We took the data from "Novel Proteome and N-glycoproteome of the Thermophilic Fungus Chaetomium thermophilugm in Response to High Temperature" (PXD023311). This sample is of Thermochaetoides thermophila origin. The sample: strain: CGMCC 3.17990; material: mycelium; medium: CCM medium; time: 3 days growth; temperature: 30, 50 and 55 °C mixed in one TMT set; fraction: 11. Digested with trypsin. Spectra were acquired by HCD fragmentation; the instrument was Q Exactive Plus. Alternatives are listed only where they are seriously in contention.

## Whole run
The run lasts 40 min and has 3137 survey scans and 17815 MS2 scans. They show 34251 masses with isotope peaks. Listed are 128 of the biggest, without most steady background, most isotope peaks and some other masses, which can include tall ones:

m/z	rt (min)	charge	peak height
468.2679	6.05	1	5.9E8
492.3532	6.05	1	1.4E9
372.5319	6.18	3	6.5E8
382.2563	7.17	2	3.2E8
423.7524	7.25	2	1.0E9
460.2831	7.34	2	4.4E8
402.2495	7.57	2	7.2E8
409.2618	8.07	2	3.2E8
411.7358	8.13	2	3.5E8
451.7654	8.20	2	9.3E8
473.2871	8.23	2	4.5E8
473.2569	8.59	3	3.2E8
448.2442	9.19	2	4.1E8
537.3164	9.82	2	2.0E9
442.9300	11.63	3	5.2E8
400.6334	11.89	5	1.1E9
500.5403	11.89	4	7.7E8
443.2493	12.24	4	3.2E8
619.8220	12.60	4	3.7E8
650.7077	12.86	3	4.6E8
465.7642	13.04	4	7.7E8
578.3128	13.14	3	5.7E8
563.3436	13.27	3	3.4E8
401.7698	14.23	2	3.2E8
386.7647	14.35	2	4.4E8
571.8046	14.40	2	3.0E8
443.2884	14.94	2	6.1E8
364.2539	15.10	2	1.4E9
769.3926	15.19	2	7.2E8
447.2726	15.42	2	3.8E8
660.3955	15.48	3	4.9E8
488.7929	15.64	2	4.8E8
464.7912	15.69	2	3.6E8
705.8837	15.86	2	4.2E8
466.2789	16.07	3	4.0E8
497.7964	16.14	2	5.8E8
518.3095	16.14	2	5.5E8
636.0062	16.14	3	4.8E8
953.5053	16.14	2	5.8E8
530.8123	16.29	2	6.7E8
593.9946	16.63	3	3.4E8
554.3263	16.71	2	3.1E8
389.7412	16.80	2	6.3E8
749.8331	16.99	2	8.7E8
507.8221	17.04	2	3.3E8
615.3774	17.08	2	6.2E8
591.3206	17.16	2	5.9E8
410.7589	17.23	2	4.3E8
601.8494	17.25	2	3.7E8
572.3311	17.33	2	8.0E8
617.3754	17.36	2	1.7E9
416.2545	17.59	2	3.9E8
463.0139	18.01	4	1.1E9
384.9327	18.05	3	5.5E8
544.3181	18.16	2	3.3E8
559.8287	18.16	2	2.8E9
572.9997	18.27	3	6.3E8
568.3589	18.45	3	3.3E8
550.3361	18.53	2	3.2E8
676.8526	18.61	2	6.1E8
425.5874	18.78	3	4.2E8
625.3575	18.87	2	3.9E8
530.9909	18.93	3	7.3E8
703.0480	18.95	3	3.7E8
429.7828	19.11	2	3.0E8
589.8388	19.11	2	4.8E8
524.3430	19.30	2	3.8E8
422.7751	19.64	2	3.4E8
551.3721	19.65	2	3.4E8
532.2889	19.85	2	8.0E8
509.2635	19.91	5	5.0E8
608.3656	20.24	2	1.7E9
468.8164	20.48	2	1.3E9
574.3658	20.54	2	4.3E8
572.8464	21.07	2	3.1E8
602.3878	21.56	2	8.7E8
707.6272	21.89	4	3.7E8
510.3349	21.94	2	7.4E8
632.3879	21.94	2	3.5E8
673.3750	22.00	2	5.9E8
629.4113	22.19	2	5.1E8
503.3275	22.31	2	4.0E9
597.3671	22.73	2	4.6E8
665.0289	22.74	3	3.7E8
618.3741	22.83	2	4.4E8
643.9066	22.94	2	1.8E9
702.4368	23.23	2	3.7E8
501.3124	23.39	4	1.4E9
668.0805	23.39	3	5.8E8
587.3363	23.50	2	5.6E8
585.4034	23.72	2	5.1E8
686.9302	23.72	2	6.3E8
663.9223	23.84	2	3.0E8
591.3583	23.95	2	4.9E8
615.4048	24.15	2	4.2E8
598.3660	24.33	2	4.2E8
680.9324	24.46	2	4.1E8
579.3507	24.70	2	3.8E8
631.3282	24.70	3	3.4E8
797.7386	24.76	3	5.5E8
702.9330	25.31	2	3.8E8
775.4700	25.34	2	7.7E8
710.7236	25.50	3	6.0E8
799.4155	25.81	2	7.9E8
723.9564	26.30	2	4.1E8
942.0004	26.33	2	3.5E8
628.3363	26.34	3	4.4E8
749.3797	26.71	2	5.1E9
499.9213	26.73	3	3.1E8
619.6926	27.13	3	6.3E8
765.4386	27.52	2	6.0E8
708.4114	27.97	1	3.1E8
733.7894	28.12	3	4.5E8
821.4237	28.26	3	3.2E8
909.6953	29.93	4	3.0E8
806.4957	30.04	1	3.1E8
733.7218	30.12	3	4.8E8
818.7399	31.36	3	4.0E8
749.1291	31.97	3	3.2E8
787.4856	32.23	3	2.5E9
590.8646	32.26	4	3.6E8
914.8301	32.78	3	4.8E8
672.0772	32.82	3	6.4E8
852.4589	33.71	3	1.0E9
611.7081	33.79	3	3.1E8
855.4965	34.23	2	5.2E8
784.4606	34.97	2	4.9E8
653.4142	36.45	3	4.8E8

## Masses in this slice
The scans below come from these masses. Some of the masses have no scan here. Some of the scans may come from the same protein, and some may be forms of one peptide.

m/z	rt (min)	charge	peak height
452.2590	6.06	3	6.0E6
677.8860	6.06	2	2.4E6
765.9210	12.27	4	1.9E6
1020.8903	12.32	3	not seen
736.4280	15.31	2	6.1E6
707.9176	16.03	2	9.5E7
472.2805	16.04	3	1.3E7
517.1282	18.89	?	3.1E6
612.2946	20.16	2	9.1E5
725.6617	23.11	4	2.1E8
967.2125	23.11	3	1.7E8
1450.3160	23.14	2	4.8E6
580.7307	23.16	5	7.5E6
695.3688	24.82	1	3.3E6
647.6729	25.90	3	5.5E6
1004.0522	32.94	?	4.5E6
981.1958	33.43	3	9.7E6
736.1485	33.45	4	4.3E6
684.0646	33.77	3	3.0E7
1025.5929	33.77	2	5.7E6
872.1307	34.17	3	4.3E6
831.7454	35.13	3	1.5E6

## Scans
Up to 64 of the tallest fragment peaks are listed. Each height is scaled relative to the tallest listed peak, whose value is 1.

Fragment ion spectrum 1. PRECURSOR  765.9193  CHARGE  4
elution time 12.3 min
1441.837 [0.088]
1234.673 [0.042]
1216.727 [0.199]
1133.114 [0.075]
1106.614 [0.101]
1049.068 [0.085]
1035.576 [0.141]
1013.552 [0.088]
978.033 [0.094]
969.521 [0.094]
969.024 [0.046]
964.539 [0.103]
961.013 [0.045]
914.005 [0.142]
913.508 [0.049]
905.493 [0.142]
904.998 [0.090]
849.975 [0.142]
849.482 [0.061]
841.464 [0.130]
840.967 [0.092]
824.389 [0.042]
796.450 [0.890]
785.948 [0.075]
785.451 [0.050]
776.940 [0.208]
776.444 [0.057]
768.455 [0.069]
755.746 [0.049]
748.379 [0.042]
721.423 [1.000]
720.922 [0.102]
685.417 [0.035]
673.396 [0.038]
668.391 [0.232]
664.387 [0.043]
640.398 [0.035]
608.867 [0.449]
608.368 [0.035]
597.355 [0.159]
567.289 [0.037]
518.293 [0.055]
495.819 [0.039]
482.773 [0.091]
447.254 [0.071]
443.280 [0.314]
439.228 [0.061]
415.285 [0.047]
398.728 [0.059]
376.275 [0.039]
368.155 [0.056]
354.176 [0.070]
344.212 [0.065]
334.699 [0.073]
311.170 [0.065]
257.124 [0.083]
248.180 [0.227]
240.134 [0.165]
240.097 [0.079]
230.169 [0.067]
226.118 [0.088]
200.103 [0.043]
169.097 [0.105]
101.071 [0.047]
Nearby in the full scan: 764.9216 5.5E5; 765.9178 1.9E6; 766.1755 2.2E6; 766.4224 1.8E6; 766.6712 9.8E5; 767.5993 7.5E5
Assignment: [+229.1629]-NVPGAQPAAAQQ[+0.9840]QQPQPEEQK[+229.1629]K[+229.1629] 35%; or [+229.1629]-NVPGAQPAAAQQQ[+0.9840]QPQPEEQK[+229.1629]K[+229.1629] 30%; or [+229.1629]-NVPGAQPAAAQQQQ[+0.9840]PQPEEQK[+229.1629]K[+229.1629] 25%; or [+229.1629]-NVPGAQPAAAQ[+0.9840]QQQPQPEEQK[+229.1629]K[+229.1629] 5%
Protein: Dolichyl-phosphate-mannose--protein mannosyltransferase (CTHT_0008630, G0S039, Chaetomium thermophilum)
Fragment annotation, taking the likeliest candidate: {"376.275": "y1", "495.819": "y4++", "1216.727": "y6", "608.867": "y6++", "1441.837": "y8", "721.423": "y8++", "785.451": "y9++", "849.482": "y10++", "914.005": "y11++", "978.033": "y12++", "1013.552": "y13++", "1049.068": "y14++", "1133.114": "y16++", "755.746": "y16+++", "344.212": "b1", "443.280": "b2", "597.355": "b4", "668.391": "b5", "796.450": "b6", "964.539": "b8", "1035.576": "b9", "1106.614": "b10", "1234.673": "b11", "664.387": "y7-NH3++", "776.444": "y9-H2O++", "776.940": "y9-NH3++", "840.967": "y10-NH3++", "904.998": "y11-H2O++", "905.493": "y11-NH3++", "969.024": "y12-H2O++", "969.521": "y12-NH3++", "415.285": "a2", "640.398": "a5", "768.455": "a6", "169.097": "int. PA", "200.103": "int. AQ", "226.118": "int. QP", "240.134": "int. PAA", "257.124": "int. QQ", "311.170": "int. PAAA", "354.176": "int. QQP", "439.228": "int. PAAAQ", "841.464": "int. PEEQK[+229.1629]", "101.071": "Q immonium", "230.169": "cleaved tag", "785.948": "y9++ 13C"}

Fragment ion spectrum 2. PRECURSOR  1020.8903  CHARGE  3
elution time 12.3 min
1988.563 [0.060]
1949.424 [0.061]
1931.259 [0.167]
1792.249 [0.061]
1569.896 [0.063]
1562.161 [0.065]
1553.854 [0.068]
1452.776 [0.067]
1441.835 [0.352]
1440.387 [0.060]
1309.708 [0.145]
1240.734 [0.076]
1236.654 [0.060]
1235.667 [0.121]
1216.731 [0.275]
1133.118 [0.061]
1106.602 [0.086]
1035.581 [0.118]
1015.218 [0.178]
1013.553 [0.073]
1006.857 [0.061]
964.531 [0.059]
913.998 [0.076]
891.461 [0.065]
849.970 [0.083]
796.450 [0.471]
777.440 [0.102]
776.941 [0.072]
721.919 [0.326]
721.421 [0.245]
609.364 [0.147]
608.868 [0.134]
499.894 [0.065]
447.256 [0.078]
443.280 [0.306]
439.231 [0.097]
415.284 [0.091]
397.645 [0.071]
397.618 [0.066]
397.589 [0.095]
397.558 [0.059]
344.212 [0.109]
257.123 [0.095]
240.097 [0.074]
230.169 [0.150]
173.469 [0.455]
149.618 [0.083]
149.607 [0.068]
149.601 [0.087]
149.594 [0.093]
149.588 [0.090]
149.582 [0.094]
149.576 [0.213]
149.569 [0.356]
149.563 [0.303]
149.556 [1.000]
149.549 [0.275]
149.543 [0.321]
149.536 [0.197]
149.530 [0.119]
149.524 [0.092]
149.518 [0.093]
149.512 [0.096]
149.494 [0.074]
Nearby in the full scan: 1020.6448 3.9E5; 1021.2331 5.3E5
Assignment: [+229.1629]-NVPGAQPAAAQQQ[+0.9840]QPQPEEQK[+229.1629]K[+229.1629] 35%; or [+229.1629]-NVPGAQPAAAQ[+0.9840]QQQPQPEEQK[+229.1629]K[+229.1629] 30%; or [+229.1629]-NVPGAQPAAAQQQQ[+0.9840]PQPEEQK[+229.1629]K[+229.1629] 15%; or [+229.1629]-NVPGAQPAAAQQ[+0.9840]QQPQPEEQK[+229.1629]K[+229.1629] 10%
Protein: Dolichyl-phosphate-mannose--protein mannosyltransferase (CTHT_0008630, G0S039, Chaetomium thermophilum)
Fragment annotation, taking the likeliest candidate: {"1216.731": "y6", "608.868": "y6++", "1441.835": "y8", "721.421": "y8++", "1569.896": "y9", "849.970": "y10++", "913.998": "y11++", "1013.553": "y13++", "1133.118": "y16++", "1309.708": "y20++", "344.212": "b1", "443.280": "b2", "796.450": "b6", "964.531": "b8", "1035.581": "b9", "1106.602": "b10", "776.941": "y9-NH3++", "415.284": "a2", "1015.218": "parent-NH3+++", "257.123": "int. GAQ", "439.231": "int. PAAAQ", "230.169": "cleaved tag", "609.364": "y6++ 13C", "721.919": "y8++ 13C", "777.440": "y9-NH3++ 13C"}

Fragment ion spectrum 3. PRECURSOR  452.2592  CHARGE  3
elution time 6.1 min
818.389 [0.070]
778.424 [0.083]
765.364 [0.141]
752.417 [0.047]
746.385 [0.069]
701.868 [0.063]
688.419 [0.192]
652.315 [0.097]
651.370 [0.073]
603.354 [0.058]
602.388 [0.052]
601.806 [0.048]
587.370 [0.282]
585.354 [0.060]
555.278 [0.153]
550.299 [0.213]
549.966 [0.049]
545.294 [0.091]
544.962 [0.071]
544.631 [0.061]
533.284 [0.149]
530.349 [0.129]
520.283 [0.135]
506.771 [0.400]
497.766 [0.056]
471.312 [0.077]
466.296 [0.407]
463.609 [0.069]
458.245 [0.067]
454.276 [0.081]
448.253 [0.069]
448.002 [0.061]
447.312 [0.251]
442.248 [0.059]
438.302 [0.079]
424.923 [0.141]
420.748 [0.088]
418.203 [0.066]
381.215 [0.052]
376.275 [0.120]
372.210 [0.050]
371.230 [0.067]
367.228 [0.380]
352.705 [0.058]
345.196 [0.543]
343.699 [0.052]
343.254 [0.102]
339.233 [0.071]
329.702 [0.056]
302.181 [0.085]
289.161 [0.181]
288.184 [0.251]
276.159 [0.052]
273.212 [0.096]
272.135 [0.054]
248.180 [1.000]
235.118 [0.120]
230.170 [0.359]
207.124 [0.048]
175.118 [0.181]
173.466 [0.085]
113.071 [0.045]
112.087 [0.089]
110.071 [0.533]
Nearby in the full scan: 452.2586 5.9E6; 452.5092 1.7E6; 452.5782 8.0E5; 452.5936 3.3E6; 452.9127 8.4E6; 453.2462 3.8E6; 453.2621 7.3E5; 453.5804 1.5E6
Assignment: [+229.1629]-HVHTGM[+15.9949]AK[+229.1629] 99%
Protein: 60S ribosomal protein L4-like protein (CTHT_0061540, G0SFC3, Chaetomium thermophilum)
Fragment annotation: {"376.275": "y1", "447.312": "y2", "651.370": "y4", "752.417": "y5", "367.228": "b1", "466.296": "b2", "603.354": "b3", "302.181": "b3++", "352.705": "b4++", "381.215": "b5++", "530.349": "y3-CH4SO", "289.161": "y3-NH3++", "587.370": "y4-CH4SO", "688.419": "y5-CH4SO", "343.699": "b4-H2O++", "372.210": "b5-H2O++", "339.233": "a1", "438.302": "a2", "110.071": "H immonium", "230.170": "cleaved tag"}

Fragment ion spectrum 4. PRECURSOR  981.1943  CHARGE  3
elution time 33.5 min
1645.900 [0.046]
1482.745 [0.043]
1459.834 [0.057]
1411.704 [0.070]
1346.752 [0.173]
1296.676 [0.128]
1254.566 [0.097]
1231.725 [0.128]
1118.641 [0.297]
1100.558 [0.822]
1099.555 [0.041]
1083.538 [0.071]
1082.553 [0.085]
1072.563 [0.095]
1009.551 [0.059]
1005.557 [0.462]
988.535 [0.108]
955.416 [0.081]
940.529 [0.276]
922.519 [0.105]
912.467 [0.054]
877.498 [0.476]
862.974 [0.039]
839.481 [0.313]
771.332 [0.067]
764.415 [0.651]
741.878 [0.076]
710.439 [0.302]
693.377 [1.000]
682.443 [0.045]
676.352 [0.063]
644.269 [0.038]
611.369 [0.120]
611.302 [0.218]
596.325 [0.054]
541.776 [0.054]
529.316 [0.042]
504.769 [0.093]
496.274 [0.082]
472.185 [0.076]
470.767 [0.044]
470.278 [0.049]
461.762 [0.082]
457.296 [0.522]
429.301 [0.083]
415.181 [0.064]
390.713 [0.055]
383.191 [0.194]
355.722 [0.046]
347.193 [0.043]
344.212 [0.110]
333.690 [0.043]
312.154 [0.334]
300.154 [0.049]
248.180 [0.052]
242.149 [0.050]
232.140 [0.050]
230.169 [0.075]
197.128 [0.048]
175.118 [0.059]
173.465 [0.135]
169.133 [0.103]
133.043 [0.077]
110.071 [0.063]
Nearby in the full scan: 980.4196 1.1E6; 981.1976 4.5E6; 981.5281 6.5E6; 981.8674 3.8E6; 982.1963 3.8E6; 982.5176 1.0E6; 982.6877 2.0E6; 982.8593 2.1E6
Assignment: [+229.1629]-NIPGVETC[+57.0215]PVDALN[+0.9840]LLQLAPGGHLGR 99%
Protein: 60S ribosomal protein L4-like protein (CTHT_0061540, G0SFC3, Chaetomium thermophilum)
Fragment annotation: {"175.118": "y1", "232.140": "y2", "596.325": "y6", "693.377": "y7", "347.193": "y7++", "764.415": "y8", "877.498": "y9", "1005.557": "y10", "1118.641": "y11", "1231.725": "y12", "1346.752": "y13", "1459.834": "y14", "1645.900": "y16", "344.212": "b1", "457.296": "b2", "611.369": "b4", "710.439": "b5", "839.481": "b6", "940.529": "b7", "1100.558": "b8", "1296.676": "b10", "1411.704": "b11", "1482.745": "b12", "676.352": "y7-NH3", "988.535": "y10-NH3", "922.519": "b7-H2O", "1082.553": "b8-H2O", "1083.538": "b8-NH3", "429.301": "a2", "682.443": "a5", "1072.563": "a8", "169.133": "int. PV-CO", "197.128": "int. PV", "242.149": "int. LQ", "300.154": "int. DAL", "312.154": "int. PVD", "383.191": "int. PGVE", "415.181": "int. DALN[+0.9840]", "472.185": "int. C[+57.0215]PVD", "496.274": "int. PVDAL", "611.302": "int. PVDALN[+0.9840]", "644.269": "int. PGVETC[+57.0215]", "110.071": "H immonium", "133.043": "C(cam) immonium", "230.169": "cleaved tag"}

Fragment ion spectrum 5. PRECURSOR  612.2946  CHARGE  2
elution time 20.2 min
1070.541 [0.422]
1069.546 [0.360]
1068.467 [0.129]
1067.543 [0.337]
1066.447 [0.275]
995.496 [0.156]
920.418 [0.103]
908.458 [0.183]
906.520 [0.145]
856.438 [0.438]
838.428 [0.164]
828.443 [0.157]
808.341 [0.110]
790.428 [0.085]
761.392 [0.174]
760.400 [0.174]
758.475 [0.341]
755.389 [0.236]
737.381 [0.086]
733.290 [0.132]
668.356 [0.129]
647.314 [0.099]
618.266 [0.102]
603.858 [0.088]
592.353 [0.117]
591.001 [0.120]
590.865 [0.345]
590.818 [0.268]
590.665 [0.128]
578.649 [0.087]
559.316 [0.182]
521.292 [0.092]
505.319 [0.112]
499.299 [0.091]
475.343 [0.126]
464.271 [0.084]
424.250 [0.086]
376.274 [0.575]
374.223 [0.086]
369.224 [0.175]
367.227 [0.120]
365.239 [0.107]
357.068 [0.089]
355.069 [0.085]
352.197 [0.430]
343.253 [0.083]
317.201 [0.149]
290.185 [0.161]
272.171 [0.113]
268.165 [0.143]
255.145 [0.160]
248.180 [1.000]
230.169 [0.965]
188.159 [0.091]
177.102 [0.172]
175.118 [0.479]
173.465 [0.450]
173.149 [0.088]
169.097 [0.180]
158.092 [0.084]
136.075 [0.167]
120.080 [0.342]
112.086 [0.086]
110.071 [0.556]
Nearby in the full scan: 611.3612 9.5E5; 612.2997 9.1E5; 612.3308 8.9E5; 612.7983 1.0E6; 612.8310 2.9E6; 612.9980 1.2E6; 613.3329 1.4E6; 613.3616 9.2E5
Assignment: [+229.1629]-WC[+57.0215]ALC[+57.0215]ER 80%
Protein: Putative nuclear fusion protein (CTHT_0053160, G0SDV8, Chaetomium thermophilum), if the peptide is right
Fragment annotation: {"175.118": "y1", "808.341": "y6", "647.314": "b3", "760.400": "b4", "920.418": "b5", "158.092": "y1-NH3", "112.086": "R-NH3 immonium", "230.169": "cleaved tag"}

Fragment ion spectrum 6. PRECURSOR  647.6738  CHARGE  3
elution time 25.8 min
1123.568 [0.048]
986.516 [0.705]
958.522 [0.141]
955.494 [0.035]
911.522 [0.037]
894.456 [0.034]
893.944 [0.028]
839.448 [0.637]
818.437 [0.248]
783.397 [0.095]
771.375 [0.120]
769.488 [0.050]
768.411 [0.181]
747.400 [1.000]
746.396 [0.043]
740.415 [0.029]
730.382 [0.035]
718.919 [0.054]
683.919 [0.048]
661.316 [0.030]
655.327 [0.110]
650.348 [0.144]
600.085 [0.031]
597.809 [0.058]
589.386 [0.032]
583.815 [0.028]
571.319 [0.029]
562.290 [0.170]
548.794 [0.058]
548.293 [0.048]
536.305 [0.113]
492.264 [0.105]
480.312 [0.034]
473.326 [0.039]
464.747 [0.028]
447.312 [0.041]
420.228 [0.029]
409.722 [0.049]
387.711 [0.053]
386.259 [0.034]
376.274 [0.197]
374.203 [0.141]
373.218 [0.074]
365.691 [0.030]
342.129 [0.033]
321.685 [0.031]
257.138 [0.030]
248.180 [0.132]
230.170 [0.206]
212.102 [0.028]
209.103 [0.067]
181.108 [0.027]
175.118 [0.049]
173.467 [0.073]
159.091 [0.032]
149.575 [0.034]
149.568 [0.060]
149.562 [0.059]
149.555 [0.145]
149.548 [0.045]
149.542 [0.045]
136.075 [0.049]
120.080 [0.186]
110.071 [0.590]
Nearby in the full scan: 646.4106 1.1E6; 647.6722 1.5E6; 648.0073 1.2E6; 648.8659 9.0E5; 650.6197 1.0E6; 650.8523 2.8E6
Assignment: [+229.1629]-FDYLAFHAPNC[+57.0215]K[+229.1629] 99%
Protein: Hydroxymethylglutaryl-CoA synthase (CTHT_0043740, G0S8X1, Chaetomium thermophilum)
Fragment annotation: {"376.274": "y1", "536.305": "y2", "650.348": "y3", "747.400": "y4", "374.203": "y4++", "818.437": "y5", "409.722": "y5++", "955.494": "y6", "492.264": "b2", "655.327": "b3", "768.411": "b4", "839.448": "b5", "986.516": "b6", "1123.568": "b7", "562.290": "b7++", "597.809": "b8++", "365.691": "y4-NH3++", "740.415": "a4", "958.522": "a6", "181.108": "int. HA-CO", "209.103": "int. HA", "212.102": "int. PN", "110.071": "H immonium", "120.080": "F immonium", "136.075": "Y immonium", "230.170": "cleaved tag"}

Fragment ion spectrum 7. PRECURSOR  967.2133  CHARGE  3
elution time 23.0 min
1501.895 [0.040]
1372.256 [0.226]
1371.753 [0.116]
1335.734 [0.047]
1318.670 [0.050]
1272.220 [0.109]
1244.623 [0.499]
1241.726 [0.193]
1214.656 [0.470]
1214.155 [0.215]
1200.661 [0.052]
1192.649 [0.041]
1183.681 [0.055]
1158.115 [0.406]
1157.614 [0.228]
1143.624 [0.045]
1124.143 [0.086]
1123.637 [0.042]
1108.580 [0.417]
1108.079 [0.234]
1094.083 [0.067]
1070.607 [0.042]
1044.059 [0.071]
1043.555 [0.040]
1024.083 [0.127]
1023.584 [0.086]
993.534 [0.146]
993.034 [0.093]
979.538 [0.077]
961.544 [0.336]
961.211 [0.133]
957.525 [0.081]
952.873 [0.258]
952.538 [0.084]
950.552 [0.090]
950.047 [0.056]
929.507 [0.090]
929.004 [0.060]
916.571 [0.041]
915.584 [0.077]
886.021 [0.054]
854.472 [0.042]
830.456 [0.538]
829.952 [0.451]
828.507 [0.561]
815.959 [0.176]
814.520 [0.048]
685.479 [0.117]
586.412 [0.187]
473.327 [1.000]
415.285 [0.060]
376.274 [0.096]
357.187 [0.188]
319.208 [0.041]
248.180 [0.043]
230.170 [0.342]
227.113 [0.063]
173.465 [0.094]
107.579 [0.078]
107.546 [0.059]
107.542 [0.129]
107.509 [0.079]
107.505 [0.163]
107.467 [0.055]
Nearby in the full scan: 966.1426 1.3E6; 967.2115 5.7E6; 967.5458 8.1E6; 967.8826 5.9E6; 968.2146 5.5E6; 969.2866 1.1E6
Assignment: [+42.0106]-ASRPTVTVFGADGK[+229.1629]PTGATEVLPK[+229.1629] 99%
Protein: 60S ribosomal protein L4-like protein (CTHT_0061540, G0SFC3, Chaetomium thermophilum)
Fragment annotation: {"376.274": "y1", "473.327": "y2", "586.412": "y3", "685.479": "y4", "814.520": "y5", "1241.726": "y10", "828.507": "y12++", "886.021": "y13++", "950.047": "y15++", "1023.584": "y16++", "1123.637": "y18++", "1272.220": "y21++", "357.187": "b3", "854.472": "b8", "1244.623": "b12", "829.952": "b14++", "929.004": "b16++", "993.034": "b18++", "1043.555": "b19++", "1108.079": "b20++", "1157.614": "b21++", "1214.155": "b22++", "961.211": "parent-H2O+++", "961.544": "parent-NH3+++", "415.285": "int. GK[+229.1629]", "230.170": "cleaved tag", "830.456": "b14++ 13C", "929.507": "b16++ 13C", "950.552": "y15++ 13C", "993.534": "b18++ 13C", "1024.083": "y16++ 13C", "1044.059": "b19++ 13C", "1108.580": "b20++ 13C", "1124.143": "y18++ 13C", "1158.115": "b21++ 13C", "1214.656": "b22++ 13C"}

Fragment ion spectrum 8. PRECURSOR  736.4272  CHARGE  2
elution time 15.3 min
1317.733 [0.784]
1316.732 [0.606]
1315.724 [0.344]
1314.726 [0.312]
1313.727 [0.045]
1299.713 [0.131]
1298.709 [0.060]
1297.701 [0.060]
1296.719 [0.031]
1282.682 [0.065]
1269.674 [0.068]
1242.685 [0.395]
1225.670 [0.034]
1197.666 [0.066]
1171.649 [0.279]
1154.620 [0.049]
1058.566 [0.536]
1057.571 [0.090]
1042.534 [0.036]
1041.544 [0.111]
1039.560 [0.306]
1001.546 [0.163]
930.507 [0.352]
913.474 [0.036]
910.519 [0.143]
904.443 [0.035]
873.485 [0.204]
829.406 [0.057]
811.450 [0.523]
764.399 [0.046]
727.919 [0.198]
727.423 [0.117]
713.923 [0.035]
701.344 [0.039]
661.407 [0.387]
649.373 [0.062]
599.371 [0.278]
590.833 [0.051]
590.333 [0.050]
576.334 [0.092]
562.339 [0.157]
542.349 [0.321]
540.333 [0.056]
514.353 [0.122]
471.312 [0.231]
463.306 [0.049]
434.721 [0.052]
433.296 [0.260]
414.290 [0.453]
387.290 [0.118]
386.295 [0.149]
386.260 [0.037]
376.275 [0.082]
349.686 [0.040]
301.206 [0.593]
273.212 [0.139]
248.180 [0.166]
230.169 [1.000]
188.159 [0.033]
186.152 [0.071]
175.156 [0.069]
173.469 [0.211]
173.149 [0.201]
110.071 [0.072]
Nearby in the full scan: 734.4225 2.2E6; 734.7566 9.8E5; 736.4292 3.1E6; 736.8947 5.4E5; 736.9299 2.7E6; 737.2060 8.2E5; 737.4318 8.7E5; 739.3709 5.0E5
Assignment: [+229.1629]-AIGAGPDVE[+57.0215]K[+229.1629] 90%
Protein: 60S ribosomal protein L4-like protein (CTHT_0061540, G0SFC3, Chaetomium thermophilum)
Fragment annotation: {"376.275": "y1", "562.339": "y2", "661.407": "y3", "873.485": "y5", "930.507": "y6", "1001.546": "y7", "1058.566": "y8", "1171.649": "y9", "301.206": "b1", "414.290": "b2", "471.312": "b3", "542.349": "b4", "599.371": "b5", "811.450": "b7", "910.519": "b8", "913.474": "y6-NH3", "1041.544": "y8-NH3", "1154.620": "y9-NH3", "273.212": "a1", "386.295": "a2", "514.353": "a4", "727.423": "parent-H2O++", "727.919": "parent-NH3++", "230.169": "cleaved tag"}

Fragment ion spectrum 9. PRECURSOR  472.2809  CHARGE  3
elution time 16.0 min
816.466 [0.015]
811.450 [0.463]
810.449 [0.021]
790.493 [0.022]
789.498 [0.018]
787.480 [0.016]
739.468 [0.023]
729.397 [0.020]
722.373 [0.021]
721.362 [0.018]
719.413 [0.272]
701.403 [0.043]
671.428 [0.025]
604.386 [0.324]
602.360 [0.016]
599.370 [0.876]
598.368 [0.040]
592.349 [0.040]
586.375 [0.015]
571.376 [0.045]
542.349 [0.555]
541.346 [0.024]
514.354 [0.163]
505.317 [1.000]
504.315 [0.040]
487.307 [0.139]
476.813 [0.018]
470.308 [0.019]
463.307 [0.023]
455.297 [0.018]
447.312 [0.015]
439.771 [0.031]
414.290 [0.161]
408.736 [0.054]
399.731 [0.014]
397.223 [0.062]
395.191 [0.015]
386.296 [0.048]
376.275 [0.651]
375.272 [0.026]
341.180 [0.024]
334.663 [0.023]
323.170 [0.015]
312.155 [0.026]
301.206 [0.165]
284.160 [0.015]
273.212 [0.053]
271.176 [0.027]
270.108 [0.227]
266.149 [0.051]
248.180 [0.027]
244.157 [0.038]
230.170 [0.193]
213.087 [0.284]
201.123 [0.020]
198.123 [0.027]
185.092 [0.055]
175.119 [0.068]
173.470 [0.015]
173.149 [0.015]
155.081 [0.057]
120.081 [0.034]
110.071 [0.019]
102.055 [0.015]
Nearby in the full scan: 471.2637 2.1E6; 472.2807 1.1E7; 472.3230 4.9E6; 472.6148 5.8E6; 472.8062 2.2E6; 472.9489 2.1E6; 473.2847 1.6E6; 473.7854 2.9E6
Relative to scan 8, the neutral mass is about 57.02 Da lighter. The peaks in common include scan 8's b1, b2, b4, b5, b7 and y1. Moved by the same mass: that scan's y2 to 505.317, y3 to 604.386, y5 to 816.466.
Assignment: [+229.1629]-AIGAGPDVEK[+229.1629] 99%
Protein: 60S ribosomal protein L4-like protein (CTHT_0061540, G0SFC3, Chaetomium thermophilum)
Fragment annotation: {"376.275": "y1", "505.317": "y2", "604.386": "y3", "719.413": "y4", "816.466": "y5", "408.736": "y5++", "301.206": "b1", "414.290": "b2", "542.349": "b4", "599.370": "b5", "811.450": "b7", "487.307": "y2-H2O", "244.157": "y2-H2O++", "586.375": "y3-H2O", "701.403": "y4-H2O", "399.731": "y5-H2O++", "273.212": "a1", "386.296": "a2", "514.354": "a4", "571.376": "a5", "155.081": "int. GP", "185.092": "int. PD-CO", "213.087": "int. PD", "270.108": "int. GPD", "312.155": "int. PDV", "102.055": "E immonium", "230.170": "cleaved tag"}

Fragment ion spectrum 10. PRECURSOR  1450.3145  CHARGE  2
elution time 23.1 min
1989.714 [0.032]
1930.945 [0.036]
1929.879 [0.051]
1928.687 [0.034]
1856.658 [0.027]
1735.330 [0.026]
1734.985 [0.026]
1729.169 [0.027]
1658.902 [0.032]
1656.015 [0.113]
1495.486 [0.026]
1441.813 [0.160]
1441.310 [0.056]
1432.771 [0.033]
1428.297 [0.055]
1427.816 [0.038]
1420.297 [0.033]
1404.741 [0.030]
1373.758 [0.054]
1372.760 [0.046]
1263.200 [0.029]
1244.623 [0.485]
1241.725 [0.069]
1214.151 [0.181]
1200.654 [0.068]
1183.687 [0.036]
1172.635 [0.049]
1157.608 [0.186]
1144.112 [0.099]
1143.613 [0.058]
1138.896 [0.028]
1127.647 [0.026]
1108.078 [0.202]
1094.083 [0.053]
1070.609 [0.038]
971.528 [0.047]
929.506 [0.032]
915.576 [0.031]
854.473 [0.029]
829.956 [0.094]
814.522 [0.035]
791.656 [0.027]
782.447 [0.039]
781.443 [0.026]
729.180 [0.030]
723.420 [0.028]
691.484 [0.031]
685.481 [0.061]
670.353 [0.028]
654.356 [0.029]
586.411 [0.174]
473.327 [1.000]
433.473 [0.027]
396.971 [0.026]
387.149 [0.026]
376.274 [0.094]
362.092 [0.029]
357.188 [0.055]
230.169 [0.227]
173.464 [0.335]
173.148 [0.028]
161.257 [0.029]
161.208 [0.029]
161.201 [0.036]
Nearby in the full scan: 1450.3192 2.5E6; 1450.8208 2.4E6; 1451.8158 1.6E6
Same neutral mass as scan 7, at another charge and at about the same time. Recurring here: scan 7's b21++, b22++, y1, y2, y3, y4, y5 and y10.
Assignment: [+42.0106]-ASRPTVTVFGADGK[+229.1629]PTGATEVLPK[+229.1629] 90%
Protein: 60S ribosomal protein L4-like protein (CTHT_0061540, G0SFC3, Chaetomium thermophilum)
Fragment annotation: {"376.274": "y1", "473.327": "y2", "586.411": "y3", "685.481": "y4", "814.522": "y5", "915.576": "y6", "1241.725": "y10", "1656.015": "y12", "357.188": "b3", "654.356": "b6", "854.473": "b8", "1244.623": "b12", "1658.902": "b14", "829.956": "b14++", "1108.078": "b20++", "1157.608": "b21++", "1214.151": "b22++", "1127.647": "y9-NH3", "1441.310": "parent-H2O++", "1441.813": "parent-NH3++", "230.169": "cleaved tag"}

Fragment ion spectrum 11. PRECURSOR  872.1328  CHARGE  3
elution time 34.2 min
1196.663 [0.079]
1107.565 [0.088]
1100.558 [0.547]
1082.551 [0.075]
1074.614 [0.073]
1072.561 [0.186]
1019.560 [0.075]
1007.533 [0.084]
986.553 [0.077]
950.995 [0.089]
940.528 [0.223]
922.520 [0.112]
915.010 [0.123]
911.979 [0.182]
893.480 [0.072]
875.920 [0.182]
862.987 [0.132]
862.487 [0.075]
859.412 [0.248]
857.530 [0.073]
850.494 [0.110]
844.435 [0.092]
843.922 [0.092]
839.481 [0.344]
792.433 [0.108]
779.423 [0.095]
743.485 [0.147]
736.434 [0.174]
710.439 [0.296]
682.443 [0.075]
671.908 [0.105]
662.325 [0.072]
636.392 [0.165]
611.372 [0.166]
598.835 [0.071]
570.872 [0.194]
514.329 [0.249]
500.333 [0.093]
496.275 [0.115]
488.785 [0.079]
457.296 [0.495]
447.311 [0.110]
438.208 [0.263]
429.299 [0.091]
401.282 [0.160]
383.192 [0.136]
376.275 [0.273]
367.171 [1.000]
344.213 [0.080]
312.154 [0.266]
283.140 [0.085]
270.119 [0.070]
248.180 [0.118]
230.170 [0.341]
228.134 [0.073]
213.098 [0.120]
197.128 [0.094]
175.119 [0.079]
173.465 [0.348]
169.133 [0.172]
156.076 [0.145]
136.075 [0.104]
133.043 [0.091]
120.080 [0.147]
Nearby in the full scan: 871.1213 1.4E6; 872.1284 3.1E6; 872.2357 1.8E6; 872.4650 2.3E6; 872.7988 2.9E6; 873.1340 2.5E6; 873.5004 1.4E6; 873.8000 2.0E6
Relative to scan 4, this peptide measures about 327.18 Da lighter. Recurring here: that scan's b1, b2, b4, b5, b6, b7 and b8. Moved by the same mass: that scan's y13 to 1019.560 (y10 here).
Assignment: [+229.1629]-NIPGVETC[+57.0215]PVDALNLLQLAPGGH 99%
Protein: 60S ribosomal protein L4-like protein (CTHT_0061540, G0SFC3, Chaetomium thermophilum)
Fragment annotation: {"156.076": "y1", "213.098": "y2", "270.119": "y3", "367.171": "y4", "438.208": "y5", "792.433": "y8", "1019.560": "y10", "344.213": "b1", "457.296": "b2", "611.372": "b4", "710.439": "b5", "839.481": "b6", "940.528": "b7", "1100.558": "b8", "662.325": "y7-NH3", "922.520": "b7-H2O", "1082.551": "b8-H2O", "429.299": "a2", "682.443": "a5", "1072.561": "a8", "169.133": "int. PV-CO", "197.128": "int. PV", "228.134": "int. LN", "283.140": "int. APGG", "312.154": "int. PVD", "383.192": "int. PGVE", "496.275": "int. PVDAL", "133.043": "C(cam) immonium", "230.170": "cleaved tag"}

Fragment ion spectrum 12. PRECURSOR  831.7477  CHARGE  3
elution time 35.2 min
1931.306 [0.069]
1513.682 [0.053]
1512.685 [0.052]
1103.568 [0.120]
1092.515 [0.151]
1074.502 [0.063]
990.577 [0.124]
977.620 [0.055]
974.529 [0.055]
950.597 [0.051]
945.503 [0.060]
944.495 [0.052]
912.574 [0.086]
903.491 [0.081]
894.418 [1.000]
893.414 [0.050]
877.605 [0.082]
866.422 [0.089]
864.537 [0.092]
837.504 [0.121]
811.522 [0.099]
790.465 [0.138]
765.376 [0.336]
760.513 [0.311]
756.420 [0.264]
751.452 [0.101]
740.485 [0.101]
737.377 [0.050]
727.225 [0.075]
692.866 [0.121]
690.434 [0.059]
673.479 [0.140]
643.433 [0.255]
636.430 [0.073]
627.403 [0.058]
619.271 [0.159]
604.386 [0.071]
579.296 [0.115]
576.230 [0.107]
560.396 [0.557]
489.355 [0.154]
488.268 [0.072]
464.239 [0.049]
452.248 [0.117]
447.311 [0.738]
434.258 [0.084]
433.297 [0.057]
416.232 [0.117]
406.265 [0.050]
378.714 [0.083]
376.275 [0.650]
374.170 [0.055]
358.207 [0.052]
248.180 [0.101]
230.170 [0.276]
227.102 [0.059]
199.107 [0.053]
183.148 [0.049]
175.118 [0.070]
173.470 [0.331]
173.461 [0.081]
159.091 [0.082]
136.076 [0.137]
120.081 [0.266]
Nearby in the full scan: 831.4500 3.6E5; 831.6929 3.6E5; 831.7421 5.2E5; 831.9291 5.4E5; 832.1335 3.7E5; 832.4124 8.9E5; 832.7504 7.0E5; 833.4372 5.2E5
Assignment: no confident match

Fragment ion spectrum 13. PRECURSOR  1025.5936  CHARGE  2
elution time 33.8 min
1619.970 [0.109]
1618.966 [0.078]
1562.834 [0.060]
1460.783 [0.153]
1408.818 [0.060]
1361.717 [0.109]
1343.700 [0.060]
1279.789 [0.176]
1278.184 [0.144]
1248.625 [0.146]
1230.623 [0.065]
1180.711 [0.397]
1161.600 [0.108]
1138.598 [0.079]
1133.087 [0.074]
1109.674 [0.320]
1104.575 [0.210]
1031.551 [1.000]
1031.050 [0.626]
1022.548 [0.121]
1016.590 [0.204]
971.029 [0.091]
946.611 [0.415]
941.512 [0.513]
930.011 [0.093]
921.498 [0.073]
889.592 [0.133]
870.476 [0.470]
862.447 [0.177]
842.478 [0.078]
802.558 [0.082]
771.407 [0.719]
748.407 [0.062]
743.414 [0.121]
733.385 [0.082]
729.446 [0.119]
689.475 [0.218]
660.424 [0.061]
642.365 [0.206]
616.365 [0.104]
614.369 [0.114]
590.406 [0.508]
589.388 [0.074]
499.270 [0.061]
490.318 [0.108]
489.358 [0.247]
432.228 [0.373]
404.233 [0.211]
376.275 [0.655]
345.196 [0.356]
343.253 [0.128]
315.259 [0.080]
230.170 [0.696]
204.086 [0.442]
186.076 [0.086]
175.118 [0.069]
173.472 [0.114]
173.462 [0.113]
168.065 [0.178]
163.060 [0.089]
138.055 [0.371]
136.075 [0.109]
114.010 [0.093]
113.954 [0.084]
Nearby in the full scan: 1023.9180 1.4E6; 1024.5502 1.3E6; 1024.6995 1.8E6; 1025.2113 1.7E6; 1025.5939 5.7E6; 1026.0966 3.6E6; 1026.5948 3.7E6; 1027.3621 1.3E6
Assignment: [+229.1629]-DSPLEVAYGSLVTIK[+229.1629] 99%
Protein: Dolichyl-phosphate-mannose--protein mannosyltransferase (CTHT_0008630, G0S039, Chaetomium thermophilum)
Fragment annotation: {"376.275": "y1", "489.358": "y2", "590.406": "y3", "689.475": "y4", "802.558": "y5", "889.592": "y6", "946.611": "y7", "1109.674": "y8", "1180.711": "y9", "1279.789": "y10", "1408.818": "y11", "1618.966": "y13", "345.196": "b1", "432.228": "b2", "642.365": "b4", "771.407": "b5", "870.476": "b6", "941.512": "b7", "1104.575": "b8", "1161.600": "b9", "1248.625": "b10", "1361.717": "b11", "1460.783": "b12", "1230.623": "b10-H2O", "1343.700": "b11-H2O", "404.233": "a2", "614.369": "a4", "743.414": "a5", "842.478": "a6", "1016.590": "parent-H2O++", "136.075": "Y immonium", "230.170": "cleaved tag", "1619.970": "y13 13C"}

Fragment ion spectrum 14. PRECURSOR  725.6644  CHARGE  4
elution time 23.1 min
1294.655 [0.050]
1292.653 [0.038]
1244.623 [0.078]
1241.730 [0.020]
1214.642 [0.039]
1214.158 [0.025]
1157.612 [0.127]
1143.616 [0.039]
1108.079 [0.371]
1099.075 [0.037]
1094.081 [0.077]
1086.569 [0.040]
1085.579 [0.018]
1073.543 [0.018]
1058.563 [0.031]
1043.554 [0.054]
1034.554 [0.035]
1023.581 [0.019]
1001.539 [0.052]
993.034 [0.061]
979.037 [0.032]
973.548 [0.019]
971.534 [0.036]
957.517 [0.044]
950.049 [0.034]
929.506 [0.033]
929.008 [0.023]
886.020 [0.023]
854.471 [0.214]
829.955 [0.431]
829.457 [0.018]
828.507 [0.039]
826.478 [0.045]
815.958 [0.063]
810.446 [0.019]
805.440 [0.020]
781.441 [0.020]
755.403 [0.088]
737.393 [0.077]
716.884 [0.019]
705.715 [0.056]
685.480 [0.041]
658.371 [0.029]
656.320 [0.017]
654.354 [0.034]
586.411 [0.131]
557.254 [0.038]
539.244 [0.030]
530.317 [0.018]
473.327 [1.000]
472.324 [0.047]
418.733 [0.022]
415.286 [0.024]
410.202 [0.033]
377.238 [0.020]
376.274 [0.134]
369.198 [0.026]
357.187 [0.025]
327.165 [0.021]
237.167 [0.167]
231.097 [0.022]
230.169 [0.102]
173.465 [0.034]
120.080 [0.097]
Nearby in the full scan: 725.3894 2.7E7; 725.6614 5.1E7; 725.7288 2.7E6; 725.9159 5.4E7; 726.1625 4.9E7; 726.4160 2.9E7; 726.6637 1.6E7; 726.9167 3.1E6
The same neutral mass as scan 7, in a different charge state and at about the same time. The peaks in common include that scan's y2, y3, y4, y10, y12++, y13++, y15++ and y16++.
Assignment: [+42.0106]-ASRPTVTVFGADGK[+229.1629]PTGATEVLPK[+229.1629] 99%
Protein: 60S ribosomal protein L4-like protein (CTHT_0061540, G0SFC3, Chaetomium thermophilum)
Fragment annotation: {"376.274": "y1", "473.327": "y2", "237.167": "y2++", "586.411": "y3", "685.480": "y4", "1241.730": "y10", "828.507": "y12++", "886.020": "y13++", "950.049": "y15++", "1023.581": "y16++", "357.187": "b3", "654.354": "b6", "755.403": "b7", "854.471": "b8", "1001.539": "b9", "1058.563": "b10", "1244.623": "b12", "829.955": "b14++", "929.008": "b16++", "957.517": "b17++", "993.034": "b18++", "1043.554": "b19++", "1108.079": "b20++", "1157.612": "b21++", "1214.158": "b22++", "737.393": "b7-H2O", "369.198": "b7-H2O++", "418.733": "b8-H2O++", "1034.554": "b19-H2O++", "1099.075": "b20-H2O++", "826.478": "a8", "973.548": "a9", "231.097": "int. TE", "327.165": "int. PTGA", "415.286": "int. GK[+229.1629]", "557.254": "int. PTGATE", "120.080": "F immonium", "230.169": "cleaved tag", "929.506": "b16++ 13C"}

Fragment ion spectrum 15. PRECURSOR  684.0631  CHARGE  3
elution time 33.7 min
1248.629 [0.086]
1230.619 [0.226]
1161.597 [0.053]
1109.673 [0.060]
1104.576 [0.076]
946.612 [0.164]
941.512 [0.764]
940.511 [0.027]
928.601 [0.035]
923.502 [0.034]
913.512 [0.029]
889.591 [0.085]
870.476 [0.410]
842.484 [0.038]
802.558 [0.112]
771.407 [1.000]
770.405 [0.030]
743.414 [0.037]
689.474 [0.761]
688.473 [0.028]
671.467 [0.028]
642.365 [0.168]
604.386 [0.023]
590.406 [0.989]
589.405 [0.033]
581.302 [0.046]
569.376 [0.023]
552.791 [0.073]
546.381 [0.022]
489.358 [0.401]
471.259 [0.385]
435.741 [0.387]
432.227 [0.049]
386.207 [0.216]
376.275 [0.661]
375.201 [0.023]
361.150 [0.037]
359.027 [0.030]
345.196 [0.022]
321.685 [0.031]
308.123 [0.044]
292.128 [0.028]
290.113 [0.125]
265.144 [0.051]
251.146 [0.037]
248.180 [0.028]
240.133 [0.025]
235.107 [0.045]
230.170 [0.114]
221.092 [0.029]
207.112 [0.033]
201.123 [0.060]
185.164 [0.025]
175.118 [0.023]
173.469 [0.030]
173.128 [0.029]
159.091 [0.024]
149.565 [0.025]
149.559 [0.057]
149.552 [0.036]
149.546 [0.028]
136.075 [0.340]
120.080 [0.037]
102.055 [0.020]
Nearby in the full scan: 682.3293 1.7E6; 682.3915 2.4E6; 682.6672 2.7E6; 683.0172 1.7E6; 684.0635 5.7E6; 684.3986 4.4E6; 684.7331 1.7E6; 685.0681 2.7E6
The same neutral mass as scan 13, in a different charge state and at about the same time. Recurring here: scan 13's y1, y2, y3, y4, y5, y6, y7 and y8.
Assignment: [+229.1629]-DSPLEVAYGSLVTIK[+229.1629] 99%
Protein: Dolichyl-phosphate-mannose--protein mannosyltransferase (CTHT_0008630, G0S039, Chaetomium thermophilum)
Fragment annotation: {"376.275": "y1", "489.358": "y2", "590.406": "y3", "689.474": "y4", "802.558": "y5", "889.591": "y6", "946.612": "y7", "1109.673": "y8", "345.196": "b1", "432.227": "b2", "642.365": "b4", "771.407": "b5", "870.476": "b6", "941.512": "b7", "1104.576": "b8", "1161.597": "b9", "1248.629": "b10", "671.467": "y4-H2O", "928.601": "y7-H2O", "923.502": "b7-H2O", "1230.619": "b10-H2O", "743.414": "a5", "842.484": "a6", "913.512": "a7", "173.128": "int. SL-CO", "201.123": "int. SL", "207.112": "int. AY-CO", "221.092": "int. YG", "235.107": "int. AY", "290.113": "int. YGS-H2O", "292.128": "int. AYG", "308.123": "int. YGS", "102.055": "E immonium", "136.075": "Y immonium", "230.170": "cleaved tag"}

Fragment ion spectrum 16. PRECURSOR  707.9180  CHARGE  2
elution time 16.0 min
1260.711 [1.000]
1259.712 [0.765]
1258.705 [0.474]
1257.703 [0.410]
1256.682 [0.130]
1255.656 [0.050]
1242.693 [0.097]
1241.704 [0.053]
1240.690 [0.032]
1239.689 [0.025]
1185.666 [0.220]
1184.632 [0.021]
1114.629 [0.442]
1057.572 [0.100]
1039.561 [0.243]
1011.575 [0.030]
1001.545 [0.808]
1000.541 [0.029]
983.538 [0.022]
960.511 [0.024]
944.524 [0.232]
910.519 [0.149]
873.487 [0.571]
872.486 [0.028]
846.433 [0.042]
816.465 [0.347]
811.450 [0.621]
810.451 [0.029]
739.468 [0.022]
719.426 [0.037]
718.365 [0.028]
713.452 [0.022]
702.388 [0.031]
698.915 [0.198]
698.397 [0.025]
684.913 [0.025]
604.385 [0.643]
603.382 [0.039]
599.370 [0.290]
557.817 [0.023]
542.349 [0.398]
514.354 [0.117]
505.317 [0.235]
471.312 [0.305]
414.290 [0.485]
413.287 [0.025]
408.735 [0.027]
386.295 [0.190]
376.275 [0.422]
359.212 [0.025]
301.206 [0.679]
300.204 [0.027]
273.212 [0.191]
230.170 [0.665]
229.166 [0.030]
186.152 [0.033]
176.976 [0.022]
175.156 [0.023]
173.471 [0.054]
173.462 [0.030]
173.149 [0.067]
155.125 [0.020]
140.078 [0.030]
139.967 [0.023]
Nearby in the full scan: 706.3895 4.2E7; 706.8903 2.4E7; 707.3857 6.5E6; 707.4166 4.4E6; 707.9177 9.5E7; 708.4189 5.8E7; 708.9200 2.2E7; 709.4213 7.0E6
The same neutral mass as scan 9, at another charge and at about the same time. Recurring here: scan 9's b4, b5, b7, y1, y2, y3, y5 and y5++.
Assignment: [+229.1629]-AIGAGPDVEK[+229.1629] 99%
Protein: 60S ribosomal protein L4-like protein (CTHT_0061540, G0SFC3, Chaetomium thermophilum)
Fragment annotation: {"376.275": "y1", "505.317": "y2", "604.385": "y3", "816.465": "y5", "408.735": "y5++", "873.487": "y6", "944.524": "y7", "1001.545": "y8", "1114.629": "y9", "557.817": "y9++", "301.206": "b1", "414.290": "b2", "471.312": "b3", "542.349": "b4", "599.370": "b5", "811.450": "b7", "910.519": "b8", "1039.561": "b9", "702.388": "y4-NH3", "983.538": "y8-H2O", "273.212": "a1", "386.295": "a2", "514.354": "a4", "698.915": "parent-H2O++", "230.170": "cleaved tag"}

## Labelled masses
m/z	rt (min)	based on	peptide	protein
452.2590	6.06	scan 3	[+229.1629]-HVHTGM[+15.9949]AK[+229.1629]	60S ribosomal protein L4-like protein (G0SFC3)
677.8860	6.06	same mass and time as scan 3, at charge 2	[+229.1629]-HVHTGM[+15.9949]AK[+229.1629]	60S ribosomal protein L4-like protein (G0SFC3)
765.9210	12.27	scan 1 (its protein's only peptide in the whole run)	[+229.1629]-NVPGAQPAAAQQ[+0.9840]QQPQPEEQK[+229.1629]K[+229.1629] (site uncertain)	Dolichyl-phosphate-mannose--protein mannosyltransferase (G0S039) (rests on one peptide)
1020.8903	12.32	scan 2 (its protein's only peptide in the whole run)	[+229.1629]-NVPGAQPAAAQQQ[+0.9840]QPQPEEQK[+229.1629]K[+229.1629] (site uncertain)	Dolichyl-phosphate-mannose--protein mannosyltransferase (G0S039) (rests on one peptide)
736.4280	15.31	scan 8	[+229.1629]-AIGAGPDVE[+57.0215]K[+229.1629]	60S ribosomal protein L4-like protein (G0SFC3)
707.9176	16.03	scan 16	[+229.1629]-AIGAGPDVEK[+229.1629]	60S ribosomal protein L4-like protein (G0SFC3)
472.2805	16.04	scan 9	[+229.1629]-AIGAGPDVEK[+229.1629]	60S ribosomal protein L4-like protein (G0SFC3)
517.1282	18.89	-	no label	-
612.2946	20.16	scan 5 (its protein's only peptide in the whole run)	[+229.1629]-WC[+57.0215]ALC[+57.0215]ER (uncertain)	Putative nuclear fusion protein (G0SDV8), if the peptide is right (rests on one peptide)
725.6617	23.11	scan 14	[+42.0106]-ASRPTVTVFGADGK[+229.1629]PTGATEVLPK[+229.1629]	60S ribosomal protein L4-like protein (G0SFC3)
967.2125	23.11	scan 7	[+42.0106]-ASRPTVTVFGADGK[+229.1629]PTGATEVLPK[+229.1629]	60S ribosomal protein L4-like protein (G0SFC3)
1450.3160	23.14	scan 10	[+42.0106]-ASRPTVTVFGADGK[+229.1629]PTGATEVLPK[+229.1629]	60S ribosomal protein L4-like protein (G0SFC3)
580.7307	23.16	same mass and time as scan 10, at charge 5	[+42.0106]-ASRPTVTVFGADGK[+229.1629]PTGATEVLPK[+229.1629]	60S ribosomal protein L4-like protein (G0SFC3)
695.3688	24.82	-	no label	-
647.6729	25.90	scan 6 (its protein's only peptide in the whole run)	[+229.1629]-FDYLAFHAPNC[+57.0215]K[+229.1629]	Hydroxymethylglutaryl-CoA synthase (G0S8X1) (rests on one peptide)
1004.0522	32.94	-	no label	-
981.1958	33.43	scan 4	[+229.1629]-NIPGVETC[+57.0215]PVDALN[+0.9840]LLQLAPGGHLGR	60S ribosomal protein L4-like protein (G0SFC3)
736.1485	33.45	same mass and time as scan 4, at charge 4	[+229.1629]-NIPGVETC[+57.0215]PVDALN[+0.9840]LLQLAPGGHLGR	60S ribosomal protein L4-like protein (G0SFC3)
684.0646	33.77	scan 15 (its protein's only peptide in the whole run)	[+229.1629]-DSPLEVAYGSLVTIK[+229.1629]	Dolichyl-phosphate-mannose--protein mannosyltransferase (G0S039) (rests on one peptide)
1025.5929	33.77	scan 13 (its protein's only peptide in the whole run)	[+229.1629]-DSPLEVAYGSLVTIK[+229.1629]	Dolichyl-phosphate-mannose--protein mannosyltransferase (G0S039) (rests on one peptide)
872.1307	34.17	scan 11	[+229.1629]-NIPGVETC[+57.0215]PVDALNLLQLAPGGH	60S ribosomal protein L4-like protein (G0SFC3)
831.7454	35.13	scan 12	no label	-

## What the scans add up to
- Scans 1, 2, 13 and 15: 2 peptides of Dolichyl-phosphate-mannose--protein mannosyltransferase (CTHT_0008630, G0S039, Chaetomium thermophilum). These scans cover residues 23-44 and 332-346 of its 740 residues.
- Scans 3, 4, 7, 8, 9, 10, 11, 14 and 16: 5 peptides of 60S ribosomal protein L4-like protein (CTHT_0061540, G0SFC3, Chaetomium thermophilum). These scans cover residues 2-25, 38-45, 175-184 and 228-253 of its 365 residues.